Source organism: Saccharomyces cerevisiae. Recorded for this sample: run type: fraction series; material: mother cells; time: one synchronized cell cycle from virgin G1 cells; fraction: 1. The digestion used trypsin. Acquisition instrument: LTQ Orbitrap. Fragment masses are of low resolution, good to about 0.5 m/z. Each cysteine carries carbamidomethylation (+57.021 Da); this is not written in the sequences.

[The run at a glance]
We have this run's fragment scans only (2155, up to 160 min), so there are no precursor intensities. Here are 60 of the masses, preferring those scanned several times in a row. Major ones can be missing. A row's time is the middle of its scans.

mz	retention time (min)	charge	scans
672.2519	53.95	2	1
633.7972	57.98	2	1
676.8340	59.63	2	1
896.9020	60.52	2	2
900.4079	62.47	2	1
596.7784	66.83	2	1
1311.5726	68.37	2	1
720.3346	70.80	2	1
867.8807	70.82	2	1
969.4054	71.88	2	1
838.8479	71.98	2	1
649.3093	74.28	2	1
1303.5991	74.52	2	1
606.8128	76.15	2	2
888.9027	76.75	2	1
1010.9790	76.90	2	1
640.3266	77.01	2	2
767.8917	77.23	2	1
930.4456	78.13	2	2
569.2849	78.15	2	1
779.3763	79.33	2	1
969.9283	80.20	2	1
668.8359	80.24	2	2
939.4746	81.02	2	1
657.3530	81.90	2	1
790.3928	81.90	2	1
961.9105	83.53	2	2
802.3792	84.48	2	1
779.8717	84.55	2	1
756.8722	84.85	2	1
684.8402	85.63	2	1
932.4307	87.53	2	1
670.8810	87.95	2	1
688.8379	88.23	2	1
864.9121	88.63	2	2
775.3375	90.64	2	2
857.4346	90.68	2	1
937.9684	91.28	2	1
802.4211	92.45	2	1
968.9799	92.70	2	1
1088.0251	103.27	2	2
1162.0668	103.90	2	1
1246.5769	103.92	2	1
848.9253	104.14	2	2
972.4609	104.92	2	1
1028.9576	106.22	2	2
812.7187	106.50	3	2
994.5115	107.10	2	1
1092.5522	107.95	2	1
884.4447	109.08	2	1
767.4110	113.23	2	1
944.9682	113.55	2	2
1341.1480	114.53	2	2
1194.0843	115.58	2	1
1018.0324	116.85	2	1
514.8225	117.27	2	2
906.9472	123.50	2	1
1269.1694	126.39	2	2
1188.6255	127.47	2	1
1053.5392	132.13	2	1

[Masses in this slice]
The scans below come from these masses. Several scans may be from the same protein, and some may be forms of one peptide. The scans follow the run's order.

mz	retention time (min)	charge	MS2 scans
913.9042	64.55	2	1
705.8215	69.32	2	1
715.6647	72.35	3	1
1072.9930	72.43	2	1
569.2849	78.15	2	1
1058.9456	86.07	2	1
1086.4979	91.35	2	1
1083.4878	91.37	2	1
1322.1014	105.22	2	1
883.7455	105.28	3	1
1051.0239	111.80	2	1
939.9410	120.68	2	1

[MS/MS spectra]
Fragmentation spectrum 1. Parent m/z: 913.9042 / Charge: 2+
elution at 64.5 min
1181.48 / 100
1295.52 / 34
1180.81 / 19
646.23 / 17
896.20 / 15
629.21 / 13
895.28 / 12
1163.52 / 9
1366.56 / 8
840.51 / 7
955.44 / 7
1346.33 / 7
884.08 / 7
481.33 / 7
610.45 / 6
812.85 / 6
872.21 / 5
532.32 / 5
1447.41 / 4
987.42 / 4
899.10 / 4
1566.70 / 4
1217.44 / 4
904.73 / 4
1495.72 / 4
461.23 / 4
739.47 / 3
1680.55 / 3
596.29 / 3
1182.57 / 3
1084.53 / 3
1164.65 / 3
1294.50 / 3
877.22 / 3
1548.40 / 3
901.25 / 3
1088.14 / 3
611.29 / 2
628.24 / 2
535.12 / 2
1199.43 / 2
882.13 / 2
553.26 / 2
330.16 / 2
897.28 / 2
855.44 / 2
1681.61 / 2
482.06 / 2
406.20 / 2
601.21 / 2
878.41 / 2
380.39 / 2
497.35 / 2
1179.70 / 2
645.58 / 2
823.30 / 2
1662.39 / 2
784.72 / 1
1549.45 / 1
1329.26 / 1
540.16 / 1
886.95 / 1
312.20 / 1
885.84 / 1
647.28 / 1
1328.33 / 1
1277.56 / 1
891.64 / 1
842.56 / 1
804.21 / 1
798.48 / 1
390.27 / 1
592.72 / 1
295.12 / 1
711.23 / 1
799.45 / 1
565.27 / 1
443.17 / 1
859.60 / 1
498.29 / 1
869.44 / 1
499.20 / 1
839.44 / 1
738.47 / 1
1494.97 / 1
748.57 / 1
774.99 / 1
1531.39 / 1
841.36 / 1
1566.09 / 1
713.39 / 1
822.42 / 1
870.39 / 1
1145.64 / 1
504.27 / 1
Interpreted peaks:
- y4, 481.33
- y5, 610.45
- y6, 739.47
- y7, 840.51
- y8, 955.44
- y9, 1084.53
- y10, 1181.48
- y11, 1295.52
- y12, 1366.56
- y13, 1495.72
- y14^2, 812.85
- b4, 461.23
- b5, 532.32
- b6, 646.23
- b8, 872.21
- b9, 987.42
- b11, 1217.44
- b12, 1346.33
- b13, 1447.41
- y10-18, 1163.52
- b6-18, 628.24
- b6-17, 629.21
- b11-18, 1199.43
- y5+i, 611.29
- b6+i, 647.28
- y7+i, 841.36
- y10+i, 1182.57
Match: AMEEANPEDTEETLNK[+6.0201], 0.99

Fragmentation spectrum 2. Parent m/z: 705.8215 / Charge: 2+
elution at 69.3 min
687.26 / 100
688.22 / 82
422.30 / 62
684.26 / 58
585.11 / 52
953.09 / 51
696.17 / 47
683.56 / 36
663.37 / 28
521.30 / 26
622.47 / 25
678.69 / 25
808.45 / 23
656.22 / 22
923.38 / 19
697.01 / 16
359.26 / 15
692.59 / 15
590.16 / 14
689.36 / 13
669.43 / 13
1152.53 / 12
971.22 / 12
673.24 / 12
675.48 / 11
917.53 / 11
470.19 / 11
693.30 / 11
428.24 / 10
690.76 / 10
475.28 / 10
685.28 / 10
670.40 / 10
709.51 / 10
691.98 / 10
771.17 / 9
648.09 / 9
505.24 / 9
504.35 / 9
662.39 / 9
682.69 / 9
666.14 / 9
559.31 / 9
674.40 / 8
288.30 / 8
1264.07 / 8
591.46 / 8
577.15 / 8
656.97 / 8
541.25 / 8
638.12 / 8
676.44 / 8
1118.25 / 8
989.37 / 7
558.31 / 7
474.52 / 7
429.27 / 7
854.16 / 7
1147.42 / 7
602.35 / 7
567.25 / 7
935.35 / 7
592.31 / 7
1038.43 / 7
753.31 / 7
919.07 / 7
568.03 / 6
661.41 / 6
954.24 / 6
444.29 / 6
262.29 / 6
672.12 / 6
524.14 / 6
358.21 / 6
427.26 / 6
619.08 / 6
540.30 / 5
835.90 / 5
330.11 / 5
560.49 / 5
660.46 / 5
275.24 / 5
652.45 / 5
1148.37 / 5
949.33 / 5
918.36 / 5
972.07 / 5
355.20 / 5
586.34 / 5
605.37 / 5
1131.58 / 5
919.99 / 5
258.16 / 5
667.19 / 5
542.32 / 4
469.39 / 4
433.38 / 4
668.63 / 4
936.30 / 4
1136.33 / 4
Interpreted peaks:
- y2, 275.24
- y3, 422.30
- y4, 521.30
- y5, 622.47
- y6, 709.51
- y7, 808.45
- y8, 923.38
- y9, 1038.43
- y10, 1152.53
- b9, 989.37
- y2-17, 258.16
- y4-17, 504.35
- y5-17, 605.37
- b4-18, 470.19
- b5-18, 585.11
- b6-18, 684.26
- b6-18+i, 685.28
Match: EENDDVSTVFQK, 0.99

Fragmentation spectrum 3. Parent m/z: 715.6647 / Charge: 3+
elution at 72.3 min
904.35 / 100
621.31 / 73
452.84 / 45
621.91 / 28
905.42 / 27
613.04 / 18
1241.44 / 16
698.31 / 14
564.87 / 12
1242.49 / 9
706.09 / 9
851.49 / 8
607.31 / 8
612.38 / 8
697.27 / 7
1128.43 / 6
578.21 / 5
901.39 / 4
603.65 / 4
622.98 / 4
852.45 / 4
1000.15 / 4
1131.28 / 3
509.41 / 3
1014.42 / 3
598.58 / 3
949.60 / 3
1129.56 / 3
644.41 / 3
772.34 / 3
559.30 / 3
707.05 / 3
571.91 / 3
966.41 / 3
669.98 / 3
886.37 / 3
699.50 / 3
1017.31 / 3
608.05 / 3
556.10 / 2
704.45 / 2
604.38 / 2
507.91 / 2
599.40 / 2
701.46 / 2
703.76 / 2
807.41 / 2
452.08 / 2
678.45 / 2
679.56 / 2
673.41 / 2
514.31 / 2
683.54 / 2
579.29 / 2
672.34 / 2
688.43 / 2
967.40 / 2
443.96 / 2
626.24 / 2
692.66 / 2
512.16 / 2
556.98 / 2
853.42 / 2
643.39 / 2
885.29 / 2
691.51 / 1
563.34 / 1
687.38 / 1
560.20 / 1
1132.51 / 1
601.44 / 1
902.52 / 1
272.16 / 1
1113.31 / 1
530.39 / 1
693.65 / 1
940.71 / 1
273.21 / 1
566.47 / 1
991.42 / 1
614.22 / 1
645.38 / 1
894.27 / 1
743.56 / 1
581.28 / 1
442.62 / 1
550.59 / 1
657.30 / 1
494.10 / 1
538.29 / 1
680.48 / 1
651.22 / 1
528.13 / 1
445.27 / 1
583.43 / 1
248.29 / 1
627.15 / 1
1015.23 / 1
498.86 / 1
Interpreted peaks:
- y7, 807.41
- y8, 904.35
- y8^2, 452.84
- y9, 1017.31
- y9^2, 509.41
- b5, 559.30
- b7, 772.34
- b8, 901.39
- b9, 1014.42
- b9^2, 507.91
- b10, 1128.43
- b10^2, 564.87
- b11, 1241.44
- b11^2, 621.31
- b12^2, 669.98
- b17^2, 949.60
- y8-18, 886.37
- b8+i, 902.52
- y8+i, 905.42
- b9+i, 1015.23
- b10+i, 1129.56
- b11+i, 1242.49
Match: KDDAENVEINIPEDDAETK, 0.99

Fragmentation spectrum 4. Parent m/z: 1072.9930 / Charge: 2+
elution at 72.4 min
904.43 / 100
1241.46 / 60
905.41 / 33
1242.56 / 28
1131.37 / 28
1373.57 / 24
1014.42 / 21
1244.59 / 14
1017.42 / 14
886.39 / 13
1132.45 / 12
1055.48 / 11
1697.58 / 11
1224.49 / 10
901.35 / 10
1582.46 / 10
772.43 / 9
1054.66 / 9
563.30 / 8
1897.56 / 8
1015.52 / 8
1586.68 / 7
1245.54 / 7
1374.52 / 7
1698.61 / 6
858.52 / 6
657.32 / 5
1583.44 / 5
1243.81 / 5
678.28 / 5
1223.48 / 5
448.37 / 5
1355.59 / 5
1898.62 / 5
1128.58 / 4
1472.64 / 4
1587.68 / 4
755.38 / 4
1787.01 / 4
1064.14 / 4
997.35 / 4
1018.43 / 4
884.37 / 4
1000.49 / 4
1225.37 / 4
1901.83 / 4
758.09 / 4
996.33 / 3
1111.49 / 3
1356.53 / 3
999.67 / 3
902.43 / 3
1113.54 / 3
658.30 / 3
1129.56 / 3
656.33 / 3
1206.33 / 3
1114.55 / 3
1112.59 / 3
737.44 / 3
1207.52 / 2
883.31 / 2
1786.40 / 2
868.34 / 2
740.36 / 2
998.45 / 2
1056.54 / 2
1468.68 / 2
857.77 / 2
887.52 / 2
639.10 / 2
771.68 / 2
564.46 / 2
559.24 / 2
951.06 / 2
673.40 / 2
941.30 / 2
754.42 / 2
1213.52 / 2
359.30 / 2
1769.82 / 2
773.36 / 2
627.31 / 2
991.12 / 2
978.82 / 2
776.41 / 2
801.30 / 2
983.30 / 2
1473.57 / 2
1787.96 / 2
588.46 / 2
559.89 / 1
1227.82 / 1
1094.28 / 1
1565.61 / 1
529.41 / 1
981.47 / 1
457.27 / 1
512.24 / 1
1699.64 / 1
The same neutral mass as scan 3, in a different charge state and at about the same time. Recurring here: scan 3's b5, b7, b8, b9, b10, b11, y8 and y9.
Interpreted peaks:
- y4, 448.37
- y5, 563.30
- y6, 678.28
- y8, 904.43
- y9, 1017.42
- y10, 1131.37
- y11, 1244.59
- y12, 1373.57
- y13, 1472.64
- y14, 1586.68
- y15^2, 858.52
- y17, 1901.83
- b5, 559.24
- b6, 673.40
- b7, 772.43
- b8, 901.35
- b9, 1014.42
- b10, 1128.58
- b11, 1241.46
- b14, 1582.46
- b15, 1697.58
- y8-18, 886.39
- y10-18, 1113.54
- y12-18, 1355.59
- b6-17, 656.33
- b7-17, 755.38
- b8-18, 883.31
- b8-17, 884.37
- b9-18, 996.33
- b9-17, 997.35
- b10-17, 1111.49
- b11-18, 1223.48
- b11-17, 1224.49
- y5+i, 564.46
- b7+i, 773.36
- y8-18+i, 887.52
- b8+i, 902.43
- y8+i, 905.41
- b9-17+i, 998.45
- b9+i, 1015.52
- y9+i, 1018.43
- b10-17+i, 1112.59
- b10+i, 1129.56
- y10+i, 1132.45
- b11-17+i, 1225.37
- b11+i, 1242.56
- y11+i, 1245.54
- y12+i, 1374.52
- y13+i, 1473.57
- b14+i, 1583.44
- y14+i, 1587.68
Match: KDDAENVEINIPEDDAETK, 0.99

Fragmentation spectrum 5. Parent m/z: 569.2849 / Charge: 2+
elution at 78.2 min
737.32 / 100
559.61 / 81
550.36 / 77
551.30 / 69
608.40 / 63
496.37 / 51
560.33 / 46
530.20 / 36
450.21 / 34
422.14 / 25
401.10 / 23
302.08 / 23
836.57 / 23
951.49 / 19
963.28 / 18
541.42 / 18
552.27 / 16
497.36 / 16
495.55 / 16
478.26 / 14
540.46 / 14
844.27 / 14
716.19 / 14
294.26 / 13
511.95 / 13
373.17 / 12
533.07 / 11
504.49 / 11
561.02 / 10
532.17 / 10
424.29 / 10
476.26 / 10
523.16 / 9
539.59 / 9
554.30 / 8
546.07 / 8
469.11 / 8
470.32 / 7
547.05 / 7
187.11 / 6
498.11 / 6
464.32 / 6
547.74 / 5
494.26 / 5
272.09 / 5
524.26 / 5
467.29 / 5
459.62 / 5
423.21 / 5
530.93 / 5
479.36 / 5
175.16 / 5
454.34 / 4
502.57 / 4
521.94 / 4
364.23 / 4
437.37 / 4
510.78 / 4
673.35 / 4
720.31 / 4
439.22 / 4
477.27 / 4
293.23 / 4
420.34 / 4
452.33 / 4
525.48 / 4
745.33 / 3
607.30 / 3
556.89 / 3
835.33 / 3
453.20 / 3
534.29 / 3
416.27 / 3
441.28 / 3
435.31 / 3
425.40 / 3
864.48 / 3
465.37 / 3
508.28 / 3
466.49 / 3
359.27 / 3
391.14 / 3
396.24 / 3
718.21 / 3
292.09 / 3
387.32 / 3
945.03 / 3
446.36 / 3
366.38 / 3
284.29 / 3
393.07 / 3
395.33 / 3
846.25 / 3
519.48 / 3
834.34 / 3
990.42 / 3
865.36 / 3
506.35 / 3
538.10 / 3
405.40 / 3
Interpreted peaks:
- y2, 294.26
- y3, 422.14
- y4, 608.40
- y5, 737.32
- y6, 836.57
- y7, 951.49
- y7^2, 476.26
- y8^2, 511.95
- b2, 187.11
- b3, 302.08
- b4, 401.10
- b5, 530.20
- b6, 716.19
- b7, 844.27
- a4, 373.17
- parent-18^2, 560.33
- y3+i, 423.21
Match: DADVEWQLR[+6.0201], 0.99

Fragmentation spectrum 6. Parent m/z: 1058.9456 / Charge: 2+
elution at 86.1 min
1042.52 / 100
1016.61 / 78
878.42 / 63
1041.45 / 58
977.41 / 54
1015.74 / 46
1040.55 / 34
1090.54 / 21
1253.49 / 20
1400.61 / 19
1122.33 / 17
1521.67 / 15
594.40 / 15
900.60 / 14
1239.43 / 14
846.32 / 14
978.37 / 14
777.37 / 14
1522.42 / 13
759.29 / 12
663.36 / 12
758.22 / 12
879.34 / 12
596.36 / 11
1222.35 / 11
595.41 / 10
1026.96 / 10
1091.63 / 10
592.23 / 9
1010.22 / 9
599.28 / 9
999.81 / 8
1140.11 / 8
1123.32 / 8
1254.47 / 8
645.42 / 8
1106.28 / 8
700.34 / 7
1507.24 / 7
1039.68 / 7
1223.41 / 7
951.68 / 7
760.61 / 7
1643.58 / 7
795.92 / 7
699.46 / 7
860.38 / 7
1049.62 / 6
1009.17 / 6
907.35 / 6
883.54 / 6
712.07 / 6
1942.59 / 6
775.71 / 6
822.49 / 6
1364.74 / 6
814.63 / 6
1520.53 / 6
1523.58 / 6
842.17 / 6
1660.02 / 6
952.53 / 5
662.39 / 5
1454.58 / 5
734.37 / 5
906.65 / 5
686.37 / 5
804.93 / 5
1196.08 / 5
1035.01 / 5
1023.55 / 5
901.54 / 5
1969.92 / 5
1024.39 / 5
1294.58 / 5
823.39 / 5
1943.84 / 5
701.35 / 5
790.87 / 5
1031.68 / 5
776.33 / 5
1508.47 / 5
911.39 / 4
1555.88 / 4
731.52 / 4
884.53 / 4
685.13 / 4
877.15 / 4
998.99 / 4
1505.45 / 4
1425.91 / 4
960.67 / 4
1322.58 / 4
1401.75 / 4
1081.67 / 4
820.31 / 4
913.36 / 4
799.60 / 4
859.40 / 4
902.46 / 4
Interpreted peaks:
- y5, 592.23
- y6, 663.36
- y7, 777.37
- y8, 878.42
- y9, 977.41
- y10, 1090.54
- y11, 1253.49
- y12, 1400.61
- y14^2, 822.49
- b10, 1239.43
- b12, 1454.58
- y7-18, 759.29
- y8-18, 860.38
- y17-18, 1969.92
- b6-17, 700.34
- b7-18, 846.32
- b8-17, 1010.22
- b9-18, 1122.33
- b10-17, 1222.35
- b11-18, 1322.58
- y8+i, 879.34
- y9+i, 978.37
- y10+i, 1091.63
- b9-18+i, 1123.32
- b10-17+i, 1223.41
- y11+i, 1254.47
- y12+i, 1401.75
Match: ENDDNEFYIVTNAGCAER, 0.99

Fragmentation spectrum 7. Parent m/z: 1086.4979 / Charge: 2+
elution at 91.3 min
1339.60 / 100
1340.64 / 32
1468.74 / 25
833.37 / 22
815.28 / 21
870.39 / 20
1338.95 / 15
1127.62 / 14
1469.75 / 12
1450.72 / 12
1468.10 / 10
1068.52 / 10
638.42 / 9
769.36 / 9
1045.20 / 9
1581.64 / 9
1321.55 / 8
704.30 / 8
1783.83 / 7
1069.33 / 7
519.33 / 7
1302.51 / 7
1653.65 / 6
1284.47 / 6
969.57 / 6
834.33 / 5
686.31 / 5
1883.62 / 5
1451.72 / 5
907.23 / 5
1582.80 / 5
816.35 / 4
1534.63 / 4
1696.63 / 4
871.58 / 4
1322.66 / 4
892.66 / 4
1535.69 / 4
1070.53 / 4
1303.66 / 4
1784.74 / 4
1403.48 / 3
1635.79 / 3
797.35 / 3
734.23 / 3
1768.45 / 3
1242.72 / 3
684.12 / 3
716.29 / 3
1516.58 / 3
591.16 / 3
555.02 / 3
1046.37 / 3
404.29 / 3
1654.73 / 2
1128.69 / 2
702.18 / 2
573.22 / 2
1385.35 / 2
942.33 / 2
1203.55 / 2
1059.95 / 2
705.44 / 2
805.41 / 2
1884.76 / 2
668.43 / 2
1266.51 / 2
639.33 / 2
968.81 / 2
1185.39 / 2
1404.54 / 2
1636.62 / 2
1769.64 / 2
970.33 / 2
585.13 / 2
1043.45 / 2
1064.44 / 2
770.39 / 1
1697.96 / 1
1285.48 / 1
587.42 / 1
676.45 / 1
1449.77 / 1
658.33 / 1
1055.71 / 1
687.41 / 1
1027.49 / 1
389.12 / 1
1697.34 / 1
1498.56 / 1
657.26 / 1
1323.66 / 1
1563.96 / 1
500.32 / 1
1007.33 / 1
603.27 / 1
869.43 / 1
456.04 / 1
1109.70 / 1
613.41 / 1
Interpreted peaks:
- y5, 638.42
- y6, 769.36
- y7, 870.39
- y8, 969.57
- y10, 1127.62
- y11, 1242.72
- y12, 1339.60
- y13, 1468.74
- y14, 1581.64
- y15, 1696.63
- y16, 1783.83
- y16^2, 892.66
- b6, 591.16
- b7, 704.30
- b8, 833.37
- b10, 1045.20
- b12, 1203.55
- b13, 1302.51
- b14, 1403.48
- b15, 1534.63
- y12-18, 1321.55
- y13-18, 1450.72
- b6-18, 573.22
- b7-18, 686.31
- b8-18, 815.28
- b13-18, 1284.47
- b15-18, 1516.58
- a8, 805.41
- y5+i, 639.33
- b7-18+i, 687.41
- b7+i, 705.44
- y6+i, 770.39
- b8-18+i, 816.35
- b8+i, 834.33
- y7+i, 871.58
- b10+i, 1046.37
- y10+i, 1128.69
- b13-18+i, 1285.48
- b13+i, 1303.66
- y12+i, 1340.64
- b14+i, 1404.54
- y13+i, 1469.75
- b15+i, 1535.69
- y14+i, 1582.80
- y16+i, 1784.74
Match: TGMVSDIEPDGTVTMLDDNR[+6.0201], 0.99

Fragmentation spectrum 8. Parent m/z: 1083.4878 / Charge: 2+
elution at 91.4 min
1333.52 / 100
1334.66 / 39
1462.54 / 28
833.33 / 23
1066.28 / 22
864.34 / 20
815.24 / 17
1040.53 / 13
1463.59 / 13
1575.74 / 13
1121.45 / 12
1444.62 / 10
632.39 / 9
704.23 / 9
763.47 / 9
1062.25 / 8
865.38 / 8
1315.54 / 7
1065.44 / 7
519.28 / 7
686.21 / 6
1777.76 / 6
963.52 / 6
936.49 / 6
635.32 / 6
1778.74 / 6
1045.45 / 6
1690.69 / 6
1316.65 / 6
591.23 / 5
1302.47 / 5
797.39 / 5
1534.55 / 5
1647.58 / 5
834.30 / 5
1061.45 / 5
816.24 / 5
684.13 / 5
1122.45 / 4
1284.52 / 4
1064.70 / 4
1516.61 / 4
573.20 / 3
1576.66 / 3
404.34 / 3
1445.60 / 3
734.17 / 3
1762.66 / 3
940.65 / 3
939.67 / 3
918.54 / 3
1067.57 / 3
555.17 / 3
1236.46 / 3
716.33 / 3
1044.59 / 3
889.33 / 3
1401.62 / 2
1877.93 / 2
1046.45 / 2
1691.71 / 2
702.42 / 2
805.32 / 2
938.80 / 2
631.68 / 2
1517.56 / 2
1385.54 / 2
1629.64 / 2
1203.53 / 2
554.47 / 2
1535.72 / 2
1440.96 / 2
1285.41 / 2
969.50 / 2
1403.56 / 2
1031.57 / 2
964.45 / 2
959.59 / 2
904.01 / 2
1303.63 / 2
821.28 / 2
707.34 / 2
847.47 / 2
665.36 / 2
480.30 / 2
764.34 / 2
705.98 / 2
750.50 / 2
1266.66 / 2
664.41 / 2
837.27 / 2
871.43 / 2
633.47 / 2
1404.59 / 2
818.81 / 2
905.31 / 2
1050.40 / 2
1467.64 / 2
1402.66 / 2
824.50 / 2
Relative to scan 7, the neutral mass is about 6.02 Da lighter. Shared peaks include scan 7's b6, b7, b8, b10, b12, b13, b14 and b15. Moved by the same mass: that scan's y5 to 632.39, y6 to 763.47, y7 to 864.34, y8 to 963.52, y10 to 1121.45.
Interpreted peaks:
- y3, 404.34
- y4, 519.28
- y5, 632.39
- y6, 763.47
- y7, 864.34
- y8, 963.52
- y10, 1121.45
- y11, 1236.46
- y12, 1333.52
- y13, 1462.54
- y14, 1575.74
- y15, 1690.69
- y16, 1777.76
- y16^2, 889.33
- b6, 591.23
- b7, 704.23
- b8, 833.33
- b10, 1045.45
- b12, 1203.53
- b13, 1302.47
- b14, 1403.56
- b15, 1534.55
- b16, 1647.58
- b17, 1762.66
- b18, 1877.93
- y12-18, 1315.54
- y13-18, 1444.62
- b6-18, 573.20
- b7-18, 686.21
- b8-18, 815.24
- b13-18, 1284.52
- b14-18, 1385.54
- b15-18, 1516.61
- b16-18, 1629.64
- a8, 805.32
- y5+i, 633.47
- y6+i, 764.34
- b8-18+i, 816.24
- b8+i, 834.30
- y7+i, 865.38
- y8+i, 964.45
- y10+i, 1122.45
- b13-18+i, 1285.41
- b13+i, 1303.63
- y12+i, 1334.66
- b14+i, 1404.59
- y13+i, 1463.59
- b15-18+i, 1517.56
- b15+i, 1535.72
- y14+i, 1576.66
- y15+i, 1691.71
- y16+i, 1778.74
Match: TGMVSDIEPDGTVTMLDDNR, 0.99

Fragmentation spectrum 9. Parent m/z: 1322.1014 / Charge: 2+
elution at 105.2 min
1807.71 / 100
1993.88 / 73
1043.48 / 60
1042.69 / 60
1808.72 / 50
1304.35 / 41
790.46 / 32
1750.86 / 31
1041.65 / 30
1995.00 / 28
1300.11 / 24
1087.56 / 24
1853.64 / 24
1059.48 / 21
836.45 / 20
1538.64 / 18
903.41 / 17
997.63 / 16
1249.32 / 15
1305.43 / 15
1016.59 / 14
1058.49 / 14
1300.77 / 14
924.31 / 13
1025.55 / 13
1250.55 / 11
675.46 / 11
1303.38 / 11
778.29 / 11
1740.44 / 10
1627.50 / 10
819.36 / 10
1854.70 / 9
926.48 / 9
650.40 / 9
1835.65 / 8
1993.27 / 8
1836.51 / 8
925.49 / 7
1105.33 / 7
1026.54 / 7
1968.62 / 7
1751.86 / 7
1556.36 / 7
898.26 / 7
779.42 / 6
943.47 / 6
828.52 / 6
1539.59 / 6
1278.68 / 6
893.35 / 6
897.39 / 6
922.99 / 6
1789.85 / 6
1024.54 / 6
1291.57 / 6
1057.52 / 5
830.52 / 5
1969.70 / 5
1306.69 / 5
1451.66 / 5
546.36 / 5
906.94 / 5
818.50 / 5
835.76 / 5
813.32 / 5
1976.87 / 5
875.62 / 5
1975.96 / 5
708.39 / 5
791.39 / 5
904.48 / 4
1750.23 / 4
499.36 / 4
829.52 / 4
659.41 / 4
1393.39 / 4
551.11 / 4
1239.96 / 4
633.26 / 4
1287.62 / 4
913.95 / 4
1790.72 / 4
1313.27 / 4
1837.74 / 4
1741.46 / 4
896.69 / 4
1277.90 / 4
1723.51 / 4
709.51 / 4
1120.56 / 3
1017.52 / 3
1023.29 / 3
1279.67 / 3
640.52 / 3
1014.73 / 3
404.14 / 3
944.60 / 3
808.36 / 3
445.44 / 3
Interpreted peaks:
- y5, 546.36
- y6, 675.46
- y7, 790.46
- y8, 903.41
- y9, 1016.59
- y10, 1087.56
- y13, 1451.66
- y14, 1538.64
- y16, 1750.86
- y17, 1807.71
- y18, 1993.88
- y18^2, 997.63
- y20^2, 1120.56
- b3, 404.14
- b4, 551.11
- b5, 650.40
- b6, 836.45
- b7, 893.35
- b9, 1105.33
- b12, 1393.39
- b14, 1627.50
- b15, 1740.44
- b16, 1853.64
- b17, 1968.62
- y17-18, 1789.85
- y18-18, 1975.96
- b5-17, 633.26
- b6-17, 819.36
- b15-17, 1723.51
- b16-18, 1835.65
- a6, 808.36
- y7+i, 791.39
- y9+i, 1017.52
- b15+i, 1741.46
- y16+i, 1751.86
- y17+i, 1808.72
- b16-18+i, 1836.51
- b16+i, 1854.70
- b17+i, 1969.70
- y18+i, 1995.00
Match: CQDFVWGPDSNSYALIDETGQIK, 0.99

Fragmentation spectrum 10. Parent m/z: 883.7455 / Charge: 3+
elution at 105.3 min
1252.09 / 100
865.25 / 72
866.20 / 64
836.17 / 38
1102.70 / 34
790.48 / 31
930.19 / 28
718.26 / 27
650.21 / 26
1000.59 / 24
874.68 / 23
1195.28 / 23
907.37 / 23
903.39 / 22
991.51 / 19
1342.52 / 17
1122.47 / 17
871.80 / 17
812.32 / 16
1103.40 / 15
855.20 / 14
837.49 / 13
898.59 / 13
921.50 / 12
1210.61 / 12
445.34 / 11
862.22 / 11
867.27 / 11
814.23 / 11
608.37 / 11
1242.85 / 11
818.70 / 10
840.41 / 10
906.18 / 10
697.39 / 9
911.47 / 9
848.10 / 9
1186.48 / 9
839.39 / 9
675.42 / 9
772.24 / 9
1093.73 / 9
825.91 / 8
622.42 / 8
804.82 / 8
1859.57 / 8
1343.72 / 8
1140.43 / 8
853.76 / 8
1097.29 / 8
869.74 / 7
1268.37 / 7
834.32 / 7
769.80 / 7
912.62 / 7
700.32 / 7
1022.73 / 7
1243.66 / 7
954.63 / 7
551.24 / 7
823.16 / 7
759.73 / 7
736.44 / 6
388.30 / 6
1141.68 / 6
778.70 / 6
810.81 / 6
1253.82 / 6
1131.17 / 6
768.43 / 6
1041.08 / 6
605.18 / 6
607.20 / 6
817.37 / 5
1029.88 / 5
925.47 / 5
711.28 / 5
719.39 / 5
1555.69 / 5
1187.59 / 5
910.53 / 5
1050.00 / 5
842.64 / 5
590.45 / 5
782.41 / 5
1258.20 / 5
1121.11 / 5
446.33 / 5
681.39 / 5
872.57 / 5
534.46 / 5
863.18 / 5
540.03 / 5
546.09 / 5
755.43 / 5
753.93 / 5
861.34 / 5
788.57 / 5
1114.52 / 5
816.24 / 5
Against scan 9, the neutral mass is about 6.03 Da heavier. The peaks in common include that scan's b4, b5 and b6. Moved by the same mass, divided by the ion's charge: scan 9's y6 to 681.39, y9 to 1022.73, y10 to 1093.73, y18^2 to 1000.59.
Interpreted peaks:
- y6, 681.39
- y9, 1022.73
- y10, 1093.73
- y17^2, 907.37
- y18^2, 1000.59
- b4, 551.24
- b5, 650.21
- b6, 836.17
- b12^2, 697.39
- b14^2, 814.23
- y17-18^2, 898.59
- y18-18^2, 991.51
Match: CQDFVWGPDSNSYALIDETGQIK[+6.0201], 0.80

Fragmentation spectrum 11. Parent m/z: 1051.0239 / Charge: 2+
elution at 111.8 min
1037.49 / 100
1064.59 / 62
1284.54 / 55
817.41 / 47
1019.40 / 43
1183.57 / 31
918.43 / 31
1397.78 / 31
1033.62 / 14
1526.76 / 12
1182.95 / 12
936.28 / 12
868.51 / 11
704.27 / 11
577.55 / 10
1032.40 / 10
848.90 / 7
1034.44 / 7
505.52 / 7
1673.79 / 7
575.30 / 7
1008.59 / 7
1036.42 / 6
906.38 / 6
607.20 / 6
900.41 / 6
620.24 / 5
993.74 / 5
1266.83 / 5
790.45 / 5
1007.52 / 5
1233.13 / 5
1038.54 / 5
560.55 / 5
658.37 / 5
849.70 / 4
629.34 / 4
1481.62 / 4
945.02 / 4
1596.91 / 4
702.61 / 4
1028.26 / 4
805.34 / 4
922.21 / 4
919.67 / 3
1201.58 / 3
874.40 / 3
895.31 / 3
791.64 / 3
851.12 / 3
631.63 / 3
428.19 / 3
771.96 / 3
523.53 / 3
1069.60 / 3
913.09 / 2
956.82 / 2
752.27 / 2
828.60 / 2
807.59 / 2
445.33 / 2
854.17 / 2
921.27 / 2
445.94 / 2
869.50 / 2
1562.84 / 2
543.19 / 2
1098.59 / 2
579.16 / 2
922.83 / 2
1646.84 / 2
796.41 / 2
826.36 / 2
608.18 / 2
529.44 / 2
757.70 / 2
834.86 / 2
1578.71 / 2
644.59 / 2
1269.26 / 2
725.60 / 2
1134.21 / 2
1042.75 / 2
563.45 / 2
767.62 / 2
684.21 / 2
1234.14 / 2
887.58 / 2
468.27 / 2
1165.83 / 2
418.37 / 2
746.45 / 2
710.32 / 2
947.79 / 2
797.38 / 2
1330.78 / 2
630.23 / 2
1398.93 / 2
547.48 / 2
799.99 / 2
Interpreted peaks:
- y8, 874.40
- y11, 1183.57
- y12, 1284.54
- y13, 1397.78
- y14, 1526.76
- y15, 1673.79
- y18^2, 945.02
- b5, 428.19
- b6, 575.30
- b7, 704.27
- b8, 817.41
- b9, 918.43
- y18-18^2, 936.28
- b9-18, 900.41
- y13+i, 1398.93
Match: DPSGAFEITLPVTFDSPSSK[+6.0201], 0.80

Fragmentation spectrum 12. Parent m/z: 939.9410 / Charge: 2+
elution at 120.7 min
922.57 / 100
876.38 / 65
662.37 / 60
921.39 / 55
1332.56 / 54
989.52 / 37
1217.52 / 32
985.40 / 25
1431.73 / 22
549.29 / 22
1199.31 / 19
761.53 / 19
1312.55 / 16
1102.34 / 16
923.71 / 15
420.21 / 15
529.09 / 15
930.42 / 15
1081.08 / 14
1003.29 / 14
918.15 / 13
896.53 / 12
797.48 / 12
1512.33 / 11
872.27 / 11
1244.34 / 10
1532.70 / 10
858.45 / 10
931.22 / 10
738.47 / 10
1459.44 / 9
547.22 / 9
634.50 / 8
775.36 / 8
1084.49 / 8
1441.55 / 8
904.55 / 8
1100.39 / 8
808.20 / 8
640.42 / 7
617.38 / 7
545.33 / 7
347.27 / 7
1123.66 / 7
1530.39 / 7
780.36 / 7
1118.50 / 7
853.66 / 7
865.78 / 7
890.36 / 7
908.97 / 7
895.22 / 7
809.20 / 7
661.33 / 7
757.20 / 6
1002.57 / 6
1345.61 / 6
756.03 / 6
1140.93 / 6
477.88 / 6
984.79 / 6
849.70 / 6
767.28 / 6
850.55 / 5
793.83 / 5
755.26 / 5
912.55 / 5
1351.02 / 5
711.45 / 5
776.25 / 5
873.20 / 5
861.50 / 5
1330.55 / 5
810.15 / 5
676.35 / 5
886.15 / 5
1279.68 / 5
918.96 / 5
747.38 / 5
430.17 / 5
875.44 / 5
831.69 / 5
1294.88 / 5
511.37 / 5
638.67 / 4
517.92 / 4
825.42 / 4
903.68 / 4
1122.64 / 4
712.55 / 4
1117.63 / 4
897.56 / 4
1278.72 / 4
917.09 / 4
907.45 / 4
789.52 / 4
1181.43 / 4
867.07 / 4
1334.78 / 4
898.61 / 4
Interpreted peaks:
- y4, 420.21
- y5, 549.29
- y6, 662.37
- y7, 761.53
- y8, 876.38
- y9, 989.52
- y10, 1102.34
- y12, 1332.56
- y13, 1431.73
- y14, 1532.70
- b3, 347.27
- b5, 547.22
- b8, 890.36
- b9, 1003.29
- b10, 1118.50
- b12, 1330.55
- b13, 1459.44
- y8-18, 858.45
- b4-18, 430.17
- b5-18, 529.09
- b8-18, 872.27
- b9-18, 985.40
- b10-18, 1100.39
- b12-18, 1312.55
- b13-18, 1441.55
- y11 or b11, 1217.52
- b8-18+i, 873.20
Match: CDATVDDLIDVLEASSR, 0.99

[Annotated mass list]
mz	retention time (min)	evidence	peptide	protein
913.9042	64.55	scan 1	AMEEANPEDTEETLNK[+6.0201]	FKS1
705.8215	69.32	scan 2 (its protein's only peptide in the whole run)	EENDDVSTVFQK	DPH6 (rests on one peptide)
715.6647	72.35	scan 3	KDDAENVEINIPEDDAETK	SGT2
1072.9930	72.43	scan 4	KDDAENVEINIPEDDAETK	SGT2
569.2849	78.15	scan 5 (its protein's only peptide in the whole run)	DADVEWQLR[+6.0201]	IMP4 (rests on one peptide)
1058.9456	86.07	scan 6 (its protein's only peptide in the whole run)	ENDDNEFYIVTNAGCAER	GCV1 (rests on one peptide)
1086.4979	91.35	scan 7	TGMVSDIEPDGTVTMLDDNR[+6.0201]	UBA1
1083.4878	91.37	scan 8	TGMVSDIEPDGTVTMLDDNR	UBA1
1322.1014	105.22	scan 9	CQDFVWGPDSNSYALIDETGQIK	SEC27
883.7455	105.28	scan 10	CQDFVWGPDSNSYALIDETGQIK[+6.0201] (uncertain)	SEC27, if the peptide is right
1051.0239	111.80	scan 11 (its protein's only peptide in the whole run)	DPSGAFEITLPVTFDSPSSK[+6.0201] (uncertain)	MDG1, if the peptide is right (rests on one peptide)
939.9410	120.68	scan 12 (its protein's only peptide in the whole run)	CDATVDDLIDVLEASSR	RBG1 (rests on one peptide)